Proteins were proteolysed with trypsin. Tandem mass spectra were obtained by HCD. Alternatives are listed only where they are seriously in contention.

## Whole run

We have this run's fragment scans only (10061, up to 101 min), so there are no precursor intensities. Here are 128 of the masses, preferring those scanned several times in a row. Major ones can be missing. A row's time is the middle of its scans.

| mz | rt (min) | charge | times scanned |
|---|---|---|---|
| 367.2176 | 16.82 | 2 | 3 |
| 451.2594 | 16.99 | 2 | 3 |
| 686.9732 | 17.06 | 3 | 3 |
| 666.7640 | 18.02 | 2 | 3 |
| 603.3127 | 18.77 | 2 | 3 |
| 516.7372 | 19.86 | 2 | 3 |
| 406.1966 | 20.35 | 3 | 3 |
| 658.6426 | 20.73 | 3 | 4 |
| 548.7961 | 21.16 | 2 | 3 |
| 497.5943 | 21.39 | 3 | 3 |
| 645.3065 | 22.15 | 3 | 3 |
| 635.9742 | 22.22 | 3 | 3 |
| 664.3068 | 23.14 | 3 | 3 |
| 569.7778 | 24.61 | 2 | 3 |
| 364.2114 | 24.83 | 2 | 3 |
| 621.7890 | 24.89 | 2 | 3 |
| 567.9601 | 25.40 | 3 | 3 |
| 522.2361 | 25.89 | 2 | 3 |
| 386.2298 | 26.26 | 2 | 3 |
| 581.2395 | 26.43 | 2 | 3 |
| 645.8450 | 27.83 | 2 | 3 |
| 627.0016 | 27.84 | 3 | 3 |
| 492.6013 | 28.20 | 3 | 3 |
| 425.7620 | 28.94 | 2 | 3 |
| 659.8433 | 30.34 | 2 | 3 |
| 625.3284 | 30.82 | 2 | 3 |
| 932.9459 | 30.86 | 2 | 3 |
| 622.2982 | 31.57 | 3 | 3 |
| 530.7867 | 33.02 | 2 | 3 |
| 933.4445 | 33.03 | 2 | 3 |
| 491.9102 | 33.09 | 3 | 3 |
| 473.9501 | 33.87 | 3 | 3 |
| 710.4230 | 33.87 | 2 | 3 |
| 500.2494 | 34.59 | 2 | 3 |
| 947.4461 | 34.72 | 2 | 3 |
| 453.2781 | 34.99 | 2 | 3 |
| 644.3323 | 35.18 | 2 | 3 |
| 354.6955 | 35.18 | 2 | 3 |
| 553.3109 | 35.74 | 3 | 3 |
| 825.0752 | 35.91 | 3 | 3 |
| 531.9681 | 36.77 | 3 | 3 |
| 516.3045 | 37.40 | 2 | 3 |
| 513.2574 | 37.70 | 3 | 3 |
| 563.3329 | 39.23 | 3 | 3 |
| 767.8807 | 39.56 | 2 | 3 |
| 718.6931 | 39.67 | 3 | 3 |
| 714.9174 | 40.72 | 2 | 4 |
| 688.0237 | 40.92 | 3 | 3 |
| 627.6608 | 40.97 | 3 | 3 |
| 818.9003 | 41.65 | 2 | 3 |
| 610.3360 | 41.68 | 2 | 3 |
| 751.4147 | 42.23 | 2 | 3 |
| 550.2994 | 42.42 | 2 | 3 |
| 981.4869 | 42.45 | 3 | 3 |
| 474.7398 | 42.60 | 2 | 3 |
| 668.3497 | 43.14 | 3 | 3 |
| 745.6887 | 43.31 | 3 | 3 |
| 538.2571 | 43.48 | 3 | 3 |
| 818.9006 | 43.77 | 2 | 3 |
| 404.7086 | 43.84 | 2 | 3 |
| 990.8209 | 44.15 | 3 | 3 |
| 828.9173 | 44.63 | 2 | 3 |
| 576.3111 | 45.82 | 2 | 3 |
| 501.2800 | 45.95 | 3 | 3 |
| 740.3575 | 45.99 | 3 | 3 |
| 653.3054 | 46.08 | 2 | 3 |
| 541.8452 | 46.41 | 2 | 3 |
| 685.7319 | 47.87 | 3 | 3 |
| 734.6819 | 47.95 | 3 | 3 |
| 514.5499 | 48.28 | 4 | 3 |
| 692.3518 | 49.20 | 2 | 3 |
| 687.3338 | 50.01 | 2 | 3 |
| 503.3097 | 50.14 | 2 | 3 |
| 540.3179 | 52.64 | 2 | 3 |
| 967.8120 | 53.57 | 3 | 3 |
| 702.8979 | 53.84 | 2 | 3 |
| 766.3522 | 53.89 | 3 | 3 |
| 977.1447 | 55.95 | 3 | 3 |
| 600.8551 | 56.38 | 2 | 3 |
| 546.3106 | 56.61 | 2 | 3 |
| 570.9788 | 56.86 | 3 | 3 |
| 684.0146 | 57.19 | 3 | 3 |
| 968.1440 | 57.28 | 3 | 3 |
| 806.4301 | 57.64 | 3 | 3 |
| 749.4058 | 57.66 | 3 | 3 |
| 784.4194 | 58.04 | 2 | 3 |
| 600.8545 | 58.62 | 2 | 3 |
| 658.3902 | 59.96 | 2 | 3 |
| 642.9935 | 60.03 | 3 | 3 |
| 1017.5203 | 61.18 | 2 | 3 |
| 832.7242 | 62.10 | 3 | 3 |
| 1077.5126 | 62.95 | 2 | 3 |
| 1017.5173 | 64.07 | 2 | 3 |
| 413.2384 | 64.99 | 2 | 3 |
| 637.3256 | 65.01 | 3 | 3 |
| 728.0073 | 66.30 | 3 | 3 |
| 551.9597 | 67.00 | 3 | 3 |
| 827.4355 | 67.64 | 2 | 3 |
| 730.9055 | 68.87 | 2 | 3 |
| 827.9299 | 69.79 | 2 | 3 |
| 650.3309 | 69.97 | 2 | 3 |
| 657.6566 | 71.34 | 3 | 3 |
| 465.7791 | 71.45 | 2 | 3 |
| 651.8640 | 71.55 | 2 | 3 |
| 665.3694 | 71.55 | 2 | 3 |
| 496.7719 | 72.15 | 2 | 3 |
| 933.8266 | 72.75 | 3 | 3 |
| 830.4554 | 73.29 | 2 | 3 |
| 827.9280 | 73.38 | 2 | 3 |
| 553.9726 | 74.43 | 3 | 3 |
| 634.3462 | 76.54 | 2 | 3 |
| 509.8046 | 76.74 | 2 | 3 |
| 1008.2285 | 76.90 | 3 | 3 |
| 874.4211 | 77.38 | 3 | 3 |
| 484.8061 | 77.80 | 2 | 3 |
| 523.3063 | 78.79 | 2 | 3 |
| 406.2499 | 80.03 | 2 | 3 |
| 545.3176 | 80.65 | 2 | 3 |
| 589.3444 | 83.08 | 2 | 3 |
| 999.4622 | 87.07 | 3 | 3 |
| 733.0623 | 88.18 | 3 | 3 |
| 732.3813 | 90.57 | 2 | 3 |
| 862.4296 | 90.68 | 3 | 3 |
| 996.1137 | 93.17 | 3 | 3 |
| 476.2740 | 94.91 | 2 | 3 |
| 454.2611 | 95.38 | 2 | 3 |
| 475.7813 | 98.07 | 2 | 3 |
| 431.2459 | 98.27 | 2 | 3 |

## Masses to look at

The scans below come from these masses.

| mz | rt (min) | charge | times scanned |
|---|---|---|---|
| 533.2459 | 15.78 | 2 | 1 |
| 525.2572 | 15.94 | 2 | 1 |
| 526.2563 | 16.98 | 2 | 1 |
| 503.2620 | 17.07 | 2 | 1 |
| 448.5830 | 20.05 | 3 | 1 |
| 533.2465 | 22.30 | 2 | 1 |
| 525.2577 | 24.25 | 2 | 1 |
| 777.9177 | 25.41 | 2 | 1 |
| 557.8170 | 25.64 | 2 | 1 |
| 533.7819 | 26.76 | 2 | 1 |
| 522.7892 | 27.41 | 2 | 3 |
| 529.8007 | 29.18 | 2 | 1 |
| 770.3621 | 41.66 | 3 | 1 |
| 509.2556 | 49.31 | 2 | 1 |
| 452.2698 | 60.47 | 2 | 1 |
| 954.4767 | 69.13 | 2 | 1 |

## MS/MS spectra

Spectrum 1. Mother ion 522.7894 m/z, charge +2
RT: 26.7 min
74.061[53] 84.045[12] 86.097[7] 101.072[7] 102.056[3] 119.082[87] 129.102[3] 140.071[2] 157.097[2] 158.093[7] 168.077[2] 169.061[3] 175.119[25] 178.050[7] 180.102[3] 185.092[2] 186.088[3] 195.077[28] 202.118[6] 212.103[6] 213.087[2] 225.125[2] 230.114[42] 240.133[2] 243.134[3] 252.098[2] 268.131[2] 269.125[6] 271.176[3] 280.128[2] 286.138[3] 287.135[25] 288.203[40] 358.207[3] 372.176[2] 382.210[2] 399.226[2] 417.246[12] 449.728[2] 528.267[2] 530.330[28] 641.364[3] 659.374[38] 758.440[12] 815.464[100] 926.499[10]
Peak assignments: y1 at 175.119 | y2 at 288.203 | y3 at 417.246 | y4 at 530.330 | y5 at 659.374 | y6 at 758.440 | y7 at 815.464 | b2 at 230.114 | b3 at 287.135 | y1-NH3 at 158.093 | y2-NH3 at 271.176 | y5-H2O at 641.364 | y7-H2O^2 at 399.226 | y8-NH3 at 926.499 | b2-H2O at 212.103 | b2-NH3 at 213.087 | b3-H2O at 269.125 | a1 at 74.061 | a2 at 202.118 | int GV-CO at 129.102 | int GV at 157.097 | int QG at 186.088 | int EL-H2O at 225.125 | int EL at 243.134 | int GVE-H2O at 268.131 | int GVE at 286.138 | int ELE at 372.176 | imm(E-H2O) at 84.045 | imm(L/I) at 86.097 | imm(Q) at 101.072 | imm(E) at 102.056
Ranking:
* TQGVELEIR - 99%

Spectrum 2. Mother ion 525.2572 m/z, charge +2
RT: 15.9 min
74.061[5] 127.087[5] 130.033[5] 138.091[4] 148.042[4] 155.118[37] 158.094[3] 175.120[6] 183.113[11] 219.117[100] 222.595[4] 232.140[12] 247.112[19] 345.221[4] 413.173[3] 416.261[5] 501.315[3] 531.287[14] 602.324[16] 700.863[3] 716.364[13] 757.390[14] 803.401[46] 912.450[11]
Peak assignments: y1 at 175.120 | y2 at 232.140 | y3 at 345.221 | y4 at 416.261 | y5 at 531.287 | y6 at 602.324 | y7 at 716.364 | y8 at 803.401 | b2 at 247.112 | y1-NH3 at 158.094 | b2-CH4SO at 183.113 | a2 at 219.117
Ranking:
* M(+15.99)VSNAS(+27.99)ALGR - 90%

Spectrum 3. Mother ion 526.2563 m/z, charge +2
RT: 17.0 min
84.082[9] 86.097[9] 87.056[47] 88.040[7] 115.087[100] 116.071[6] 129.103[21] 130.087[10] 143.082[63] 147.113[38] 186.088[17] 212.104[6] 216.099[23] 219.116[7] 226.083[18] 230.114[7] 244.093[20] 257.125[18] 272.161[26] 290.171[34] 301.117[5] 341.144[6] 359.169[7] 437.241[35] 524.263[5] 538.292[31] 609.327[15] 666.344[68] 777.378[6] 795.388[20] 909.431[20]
Peak assignments: y1 at 147.113 | y2 at 290.171 | y3 at 437.241 | y4 at 538.292 | y5 at 609.327 | y6 at 666.344 | y7 at 795.388 | y8 at 909.431 | b2 at 143.082 | b3 at 257.125 | y1-H2O at 129.103 | y1-NH3 at 130.087 | y2-H2O at 272.161 | y7-H2O at 777.378 | a2 at 115.087 | int AN at 186.088 | int GAT-H2O at 212.104 | int NE-CO at 216.099 | int NE-H2O at 226.083 | int GAT at 230.114 | int NE at 244.093 | int NEG at 301.117 | imm(K-NH3) at 84.082 | imm(N) at 87.056
Ranking:
* AANEGATFE(+14.02)K - 90%

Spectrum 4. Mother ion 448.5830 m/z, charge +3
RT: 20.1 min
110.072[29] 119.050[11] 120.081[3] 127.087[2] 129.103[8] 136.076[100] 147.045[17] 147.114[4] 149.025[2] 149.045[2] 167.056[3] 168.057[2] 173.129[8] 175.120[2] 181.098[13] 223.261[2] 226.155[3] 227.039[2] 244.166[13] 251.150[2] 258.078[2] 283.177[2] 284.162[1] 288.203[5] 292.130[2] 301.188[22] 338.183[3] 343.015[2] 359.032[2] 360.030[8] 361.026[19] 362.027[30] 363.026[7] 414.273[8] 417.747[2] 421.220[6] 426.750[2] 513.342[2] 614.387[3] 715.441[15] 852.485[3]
Peak assignments: y1 at 147.114 | y2 at 244.166 | y3 at 301.188 | y4 at 414.273 | y5 at 513.342 | y6 at 614.387 | y7 at 715.441 | y8 at 852.485 | y8^2 at 426.750 | b2 at 292.130 | y1-H2O at 129.103 | y2-H2O at 226.155 | y3-H2O at 283.177 | y3-NH3 at 284.162 | y8-H2O^2 at 417.747 | int LH at 251.150 | int SLH at 338.183 | imm(H) at 110.072 | imm(Y) at 136.076
Ranking:
* YQSLHTTVIGPK - 99%

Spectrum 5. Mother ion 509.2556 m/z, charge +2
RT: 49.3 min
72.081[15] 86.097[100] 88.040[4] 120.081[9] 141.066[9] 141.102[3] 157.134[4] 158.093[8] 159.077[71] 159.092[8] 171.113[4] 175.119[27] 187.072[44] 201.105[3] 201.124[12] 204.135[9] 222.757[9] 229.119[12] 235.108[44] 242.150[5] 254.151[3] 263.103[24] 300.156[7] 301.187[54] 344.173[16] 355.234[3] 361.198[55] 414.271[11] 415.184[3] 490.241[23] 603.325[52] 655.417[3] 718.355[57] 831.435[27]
Peak assignments: y1 at 175.119 | y2 at 361.198 | y3 at 490.241 | y4 at 603.325 | y5 at 718.355 | y6 at 831.435 | b2 at 187.072 | b3 at 300.156 | b4 at 415.184 | y1-NH3 at 158.093 | y2-NH3 at 344.173 | a1 at 88.040 | a2 at 159.077 | int LD-CO at 201.124 | int LD at 229.119 | imm(L/I) at 86.097 | imm(W) at 159.092
Ranking:
* DALDIEWR - 99%

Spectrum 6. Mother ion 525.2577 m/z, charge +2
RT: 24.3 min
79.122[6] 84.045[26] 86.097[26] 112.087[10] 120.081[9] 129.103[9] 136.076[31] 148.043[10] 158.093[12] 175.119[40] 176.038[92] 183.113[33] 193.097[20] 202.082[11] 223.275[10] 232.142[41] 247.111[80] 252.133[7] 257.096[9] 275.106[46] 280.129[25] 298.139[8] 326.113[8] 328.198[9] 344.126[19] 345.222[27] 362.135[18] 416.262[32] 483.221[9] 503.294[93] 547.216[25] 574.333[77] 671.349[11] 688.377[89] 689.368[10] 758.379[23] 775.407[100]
Same precursor as scan 2, but 8 min later. A modification may sit on another residue here, which would move the fragments between the two sites. Shared peaks include scan 2's y1, y2, y3 and y4.
Peak assignments: y1 at 175.119 | y2 at 232.142 | y3 at 345.222 | y4 at 416.262 | y5 at 503.294 | y6 at 574.333 | y7 at 688.377 | y8 at 775.407 | b1 at 176.038 | b2 at 275.106 | b3 at 362.135 | b5 at 547.216 | y1-NH3 at 158.093 | y3-NH3 at 328.198 | y7-NH3 at 671.349 | y8-NH3 at 758.379 | b2-H2O at 257.096 | b3-CH4SO at 298.139 | b3-H2O at 344.126 | b5-CH4SO at 483.221 | a1 at 148.043 | a2 at 247.111 | int SN at 202.082 | imm(L/I) at 86.097 | imm(R-NH3) at 112.087
Ranking:
* (+27.99)-M(+15.99)VSNASALGR - 90%

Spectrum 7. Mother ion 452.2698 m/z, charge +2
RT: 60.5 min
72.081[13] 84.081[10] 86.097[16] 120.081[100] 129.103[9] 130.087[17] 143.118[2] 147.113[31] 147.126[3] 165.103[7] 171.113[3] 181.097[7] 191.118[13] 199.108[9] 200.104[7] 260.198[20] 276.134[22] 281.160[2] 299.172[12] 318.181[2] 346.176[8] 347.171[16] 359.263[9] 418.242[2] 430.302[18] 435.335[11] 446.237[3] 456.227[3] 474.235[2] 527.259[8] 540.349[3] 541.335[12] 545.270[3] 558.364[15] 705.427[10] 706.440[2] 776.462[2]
Peak assignments: y1 at 147.113 | y2 at 260.198 | y3 at 359.263 | y4 at 430.302 | y5 at 558.364 | y6 at 705.427 | y7 at 776.462 | b2 at 199.108 | b3 at 346.176 | b4 at 474.235 | b5 at 545.270 | y1-H2O at 129.103 | y1-NH3 at 130.087 | y5-NH3 at 541.335 | b2-H2O at 181.097 | b4-H2O at 456.227 | b5-H2O at 527.259 | a2 at 171.113 | a3 at 318.181 | a4 at 446.237 | int QA at 200.104 | int FQ at 276.134 | int QAV at 299.172 | int AFQ at 347.171 | imm(V) at 72.081 | imm(K-NH3) at 84.081 | imm(L/I) at 86.097 | imm(F) at 120.081
Ranking:
* (+27.99)-VAFQAVIK - 90%

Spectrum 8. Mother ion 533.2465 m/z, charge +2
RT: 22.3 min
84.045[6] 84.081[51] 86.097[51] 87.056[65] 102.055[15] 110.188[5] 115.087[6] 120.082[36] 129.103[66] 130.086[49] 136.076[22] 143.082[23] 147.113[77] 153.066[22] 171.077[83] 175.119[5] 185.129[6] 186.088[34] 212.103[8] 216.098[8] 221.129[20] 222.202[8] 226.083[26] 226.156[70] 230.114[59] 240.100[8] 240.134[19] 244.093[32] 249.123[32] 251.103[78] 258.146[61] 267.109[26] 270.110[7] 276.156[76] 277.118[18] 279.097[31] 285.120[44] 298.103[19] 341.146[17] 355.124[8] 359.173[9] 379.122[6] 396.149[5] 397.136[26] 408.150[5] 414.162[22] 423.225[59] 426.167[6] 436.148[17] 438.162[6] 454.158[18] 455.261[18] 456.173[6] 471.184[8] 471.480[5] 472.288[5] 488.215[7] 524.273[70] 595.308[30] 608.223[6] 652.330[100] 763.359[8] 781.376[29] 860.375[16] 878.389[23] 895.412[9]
Peak assignments: y1 at 147.113 | y2 at 276.156 | y3 at 423.225 | y4 at 524.273 | y5 at 595.308 | y6 at 652.330 | y7 at 781.376 | y8 at 895.412 | b2 at 171.077 | b3 at 285.120 | b4 at 414.162 | b5 at 471.184 | y1-H2O at 129.103 | y1-NH3 at 130.086 | y2-H2O at 258.146 | y7-H2O at 763.359 | y8-NH3 at 878.389 | b2-H2O at 153.066 | b3-H2O at 267.109 | b4-H2O at 396.149 | b4-NH3 at 397.136 | b5-NH3 at 454.158 | a2 at 143.082 | int AN at 186.088 | int GAT-H2O at 212.103 | int NE-CO at 216.098 | int TF-CO at 221.129 | int NE-H2O at 226.083 | int GAT at 230.114 | int NE at 244.093 | int TF at 249.123 | int FE at 277.118 | imm(E-H2O) at 84.045 | imm(K-NH3) at 84.081 | imm(N) at 87.056 | imm(E) at 102.055 | imm(F) at 120.082
Ranking:
* (+27.99)-AANEGATFEK - 85%
* something else - 15%

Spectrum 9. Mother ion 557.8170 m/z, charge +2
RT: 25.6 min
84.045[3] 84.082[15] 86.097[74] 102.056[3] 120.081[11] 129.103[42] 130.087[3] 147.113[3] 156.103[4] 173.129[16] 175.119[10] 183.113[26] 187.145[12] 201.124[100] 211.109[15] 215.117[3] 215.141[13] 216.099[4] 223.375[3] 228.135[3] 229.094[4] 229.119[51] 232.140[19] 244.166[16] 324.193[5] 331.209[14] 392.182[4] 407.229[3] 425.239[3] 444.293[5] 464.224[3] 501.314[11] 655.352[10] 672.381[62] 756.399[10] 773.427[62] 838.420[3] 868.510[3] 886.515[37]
Peak assignments: y1 at 175.119 | y2 at 232.140 | y3 at 331.209 | y4 at 444.293 | y5 at 501.314 | y7 at 672.381 | y8 at 773.427 | y9 at 886.515 | b2 at 229.119 | y2-NH3 at 215.117 | y7-NH3 at 655.352 | y8-NH3 at 756.399 | y9-H2O at 868.510 | b2-H2O at 211.109 | b3-H2O at 324.193 | b4-H2O at 425.239 | a1 at 102.056 | a2 at 201.124 | int LT-CO at 187.145 | int LT at 215.141 | int TN at 216.099 | int GGL at 228.135 | int NGG at 229.094 | imm(E-H2O) at 84.045 | imm(L/I) at 86.097
Ranking:
* EVLTNGGLVGR - 99%

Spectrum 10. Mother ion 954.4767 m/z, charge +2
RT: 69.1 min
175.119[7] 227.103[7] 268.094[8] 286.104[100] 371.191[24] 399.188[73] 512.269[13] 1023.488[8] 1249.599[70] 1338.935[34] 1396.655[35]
Peak assignments: y1 at 175.119 | y10 at 1249.599 | y11 at 1396.655 | b2 at 286.104 | b3 at 399.188 | b4 at 512.269 | b2-H2O at 268.094 | a3 at 371.191 | int PE at 227.103
Ranking:
* (+27.99)-EQIIFPEIDYDKVDR - 40%
* something else - 60%

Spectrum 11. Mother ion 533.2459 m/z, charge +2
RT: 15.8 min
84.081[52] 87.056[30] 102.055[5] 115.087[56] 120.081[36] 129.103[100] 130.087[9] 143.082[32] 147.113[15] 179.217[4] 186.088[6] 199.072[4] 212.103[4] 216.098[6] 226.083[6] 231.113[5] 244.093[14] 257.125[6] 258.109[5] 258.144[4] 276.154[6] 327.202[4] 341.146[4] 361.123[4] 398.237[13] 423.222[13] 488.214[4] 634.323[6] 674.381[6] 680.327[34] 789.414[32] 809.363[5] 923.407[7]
Same precursor as scan 8, but 7 min earlier. A modification may sit on another residue here, which would move the fragments between the two sites. Shared peaks include scan 8's y1, y2 and y3.
Peak assignments: y1 at 147.113 | y2 at 276.154 | y3 at 423.222 | y6 at 680.327 | y7 at 809.363 | y8 at 923.407 | b2 at 143.082 | b3 at 257.125 | y1-H2O at 129.103 | y1-NH3 at 130.087 | y2-H2O at 258.144 | a2 at 115.087 | int AN at 186.088 | int NE-CO at 216.098 | int NE-H2O at 226.083 | int NE at 244.093 | int EGA at 258.109 | imm(K-NH3) at 84.081 | imm(N) at 87.056 | imm(E) at 102.055 | imm(F) at 120.081
Ranking:
* AANEGAT(+27.99)FEK - 85%
* something else - 15%

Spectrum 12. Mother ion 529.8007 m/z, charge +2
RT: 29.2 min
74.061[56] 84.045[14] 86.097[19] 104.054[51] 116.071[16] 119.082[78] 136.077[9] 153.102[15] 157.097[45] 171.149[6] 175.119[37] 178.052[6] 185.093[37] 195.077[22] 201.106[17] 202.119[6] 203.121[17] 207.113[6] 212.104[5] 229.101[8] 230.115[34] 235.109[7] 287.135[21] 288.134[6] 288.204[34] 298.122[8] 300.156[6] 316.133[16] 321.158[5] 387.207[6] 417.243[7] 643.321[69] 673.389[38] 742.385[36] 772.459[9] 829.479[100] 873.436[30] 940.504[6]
Relative to scan 1, this peptide measures about 14.02 Da heavier. The peaks in common include that scan's b2, b3, y1, y2 and y3. Shifted by that mass: that scan's y5 to 673.389, y6 to 772.459, y7 to 829.479.
Peak assignments: y1 at 175.119 | y2 at 288.204 | y3 at 417.243 | y5 at 673.389 | y6 at 772.459 | y7 at 829.479 | b2 at 230.115 | b3 at 287.135 | y8-NH3 at 940.504 | b2-H2O at 212.104 | a1 at 74.061 | a2 at 202.119 | int GV at 157.097 | int GVE(+14.02) at 300.156 | imm(E-H2O) at 84.045 | imm(L/I) at 86.097
Ranking:
* TQGVE(+14.02)LEIR - 75%
* TQGVELE(+14.02)IR - 15%
The site of the modification is ambiguous.

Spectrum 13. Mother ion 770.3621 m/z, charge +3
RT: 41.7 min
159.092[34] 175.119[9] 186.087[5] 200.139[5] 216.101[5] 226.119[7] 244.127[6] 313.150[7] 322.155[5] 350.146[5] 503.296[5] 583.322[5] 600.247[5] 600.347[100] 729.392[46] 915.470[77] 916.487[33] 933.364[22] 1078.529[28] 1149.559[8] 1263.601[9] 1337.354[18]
Peak assignments: y1 at 175.119 | y4 at 503.296 | y5 at 600.347 | y6 at 729.392 | y7 at 915.470 | y8 at 1078.529 | y9 at 1149.559 | y10 at 1263.601 | b2 at 244.127 | b8 at 933.364 | y5-NH3 at 583.322 | b2-H2O at 226.119 | int AN at 186.087 | int PNT at 313.150 | imm(W) at 159.092
Ranking:
* DKC(+57.02)EQSANLNAYWEPNTLR - 99%

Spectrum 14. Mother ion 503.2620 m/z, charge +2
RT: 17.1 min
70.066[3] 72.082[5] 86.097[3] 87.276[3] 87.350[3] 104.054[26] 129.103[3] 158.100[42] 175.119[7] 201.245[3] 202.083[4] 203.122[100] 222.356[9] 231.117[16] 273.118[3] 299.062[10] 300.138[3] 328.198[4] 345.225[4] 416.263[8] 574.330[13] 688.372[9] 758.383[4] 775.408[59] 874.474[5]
Against scan 2, this peptide measures about 43.99 Da lighter. Shared peaks include that scan's y1, y3 and y4.
Peak assignments: y1 at 175.119 | y3 at 345.225 | y4 at 416.263 | y6 at 574.330 | y7 at 688.372 | y8 at 775.408 | y9 at 874.474 | b2 at 231.117 | y3-NH3 at 328.198 | y8-NH3 at 758.383 | b3-H2O at 300.138 | a2 at 203.122 | int SN at 202.083 | int SNA at 273.118 | imm(V) at 72.082 | imm(L/I) at 86.097 | imm(M) at 104.054
Ranking:
* MVSNASALGR - 99%

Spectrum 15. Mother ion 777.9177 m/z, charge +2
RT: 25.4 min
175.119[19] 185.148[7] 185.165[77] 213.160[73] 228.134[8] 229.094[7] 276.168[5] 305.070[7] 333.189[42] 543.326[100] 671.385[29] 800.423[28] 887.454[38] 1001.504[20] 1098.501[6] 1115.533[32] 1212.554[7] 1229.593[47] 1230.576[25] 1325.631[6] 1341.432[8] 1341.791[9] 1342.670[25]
Peak assignments: y1 at 175.119 | y2 at 276.168 | y3 at 333.189 | y5 at 543.326 | y6 at 671.385 | y7 at 800.423 | y8 at 887.454 | y9 at 1001.504 | y10 at 1115.533 | y11 at 1229.593 | y12 at 1342.670 | b2 at 213.160 | y11-NH3 at 1212.554 | y12-NH3 at 1325.631 | a2 at 185.165 | int LN at 228.134 | int NN at 229.094
Ranking:
* VILNNNSEQPIGTR - 99%

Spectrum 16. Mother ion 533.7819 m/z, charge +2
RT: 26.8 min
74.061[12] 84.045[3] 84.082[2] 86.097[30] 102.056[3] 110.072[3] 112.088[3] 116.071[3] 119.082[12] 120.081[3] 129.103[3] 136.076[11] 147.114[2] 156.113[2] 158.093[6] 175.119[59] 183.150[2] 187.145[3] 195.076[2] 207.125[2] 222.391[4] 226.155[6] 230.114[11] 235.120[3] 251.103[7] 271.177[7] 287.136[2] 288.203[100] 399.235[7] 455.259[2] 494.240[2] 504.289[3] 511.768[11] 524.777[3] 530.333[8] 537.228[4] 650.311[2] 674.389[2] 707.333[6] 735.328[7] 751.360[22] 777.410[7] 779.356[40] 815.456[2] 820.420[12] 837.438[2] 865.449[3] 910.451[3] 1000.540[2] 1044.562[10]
Relative to scan 1, the neutral mass is about 21.98 Da heavier. Shared peaks include that scan's b2, b3, y1, y2 and y4. Shifted by that mass: that scan's y7 to 837.438.
Peak assignments: y1 at 175.119 | y2 at 288.203 | y4 at 530.333 | y7 at 837.438 | b2 at 230.114 | b3 at 287.136 | b5 at 537.228 | b6 at 650.311 | b7 at 779.356 | y1-NH3 at 158.093 | y2-NH3 at 271.177 | y3-H2O at 399.235 | y7-NH3 at 820.420 | a1 at 74.061 | a7 at 751.360 | prec-H2O^2 at 524.777 | int VE(+21.98) at 251.103 | imm(E-H2O) at 84.045 | imm(L/I) at 86.097 | imm(E) at 102.056 | imm(R-NH3) at 112.088
Ranking:
* TQGVELEIR with a sodium ion in place of a proton (+21.982 Da); the site is not settled - 90%

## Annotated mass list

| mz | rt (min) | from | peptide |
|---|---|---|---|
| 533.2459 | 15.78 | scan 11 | AANEGAT(+27.99)FEK |
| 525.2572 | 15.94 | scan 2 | M(+15.99)VSNAS(+27.99)ALGR |
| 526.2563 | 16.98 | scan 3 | AANEGATFE(+14.02)K |
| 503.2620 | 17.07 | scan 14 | MVSNASALGR |
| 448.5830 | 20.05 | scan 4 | YQSLHTTVIGPK |
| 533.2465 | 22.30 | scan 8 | (+27.99)-AANEGATFEK |
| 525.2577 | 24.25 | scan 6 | (+27.99)-M(+15.99)VSNASALGR |
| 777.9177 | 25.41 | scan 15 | VILNNNSEQPIGTR |
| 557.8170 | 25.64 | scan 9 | EVLTNGGLVGR |
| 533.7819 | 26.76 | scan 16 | TQGVELEIR, carrying a sodium ion in place of a proton (+21.982 Da) at an undetermined site |
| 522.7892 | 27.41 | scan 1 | TQGVELEIR |
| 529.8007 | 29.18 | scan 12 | TQGVE(+14.02)LEIR (site uncertain) |
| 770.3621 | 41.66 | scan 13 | DKC(+57.02)EQSANLNAYWEPNTLR |
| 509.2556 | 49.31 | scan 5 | DALDIEWR |
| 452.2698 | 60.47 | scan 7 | (+27.99)-VAFQAVIK |
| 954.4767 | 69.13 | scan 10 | (+27.99)-EQIIFPEIDYDKVDR (only a guess) |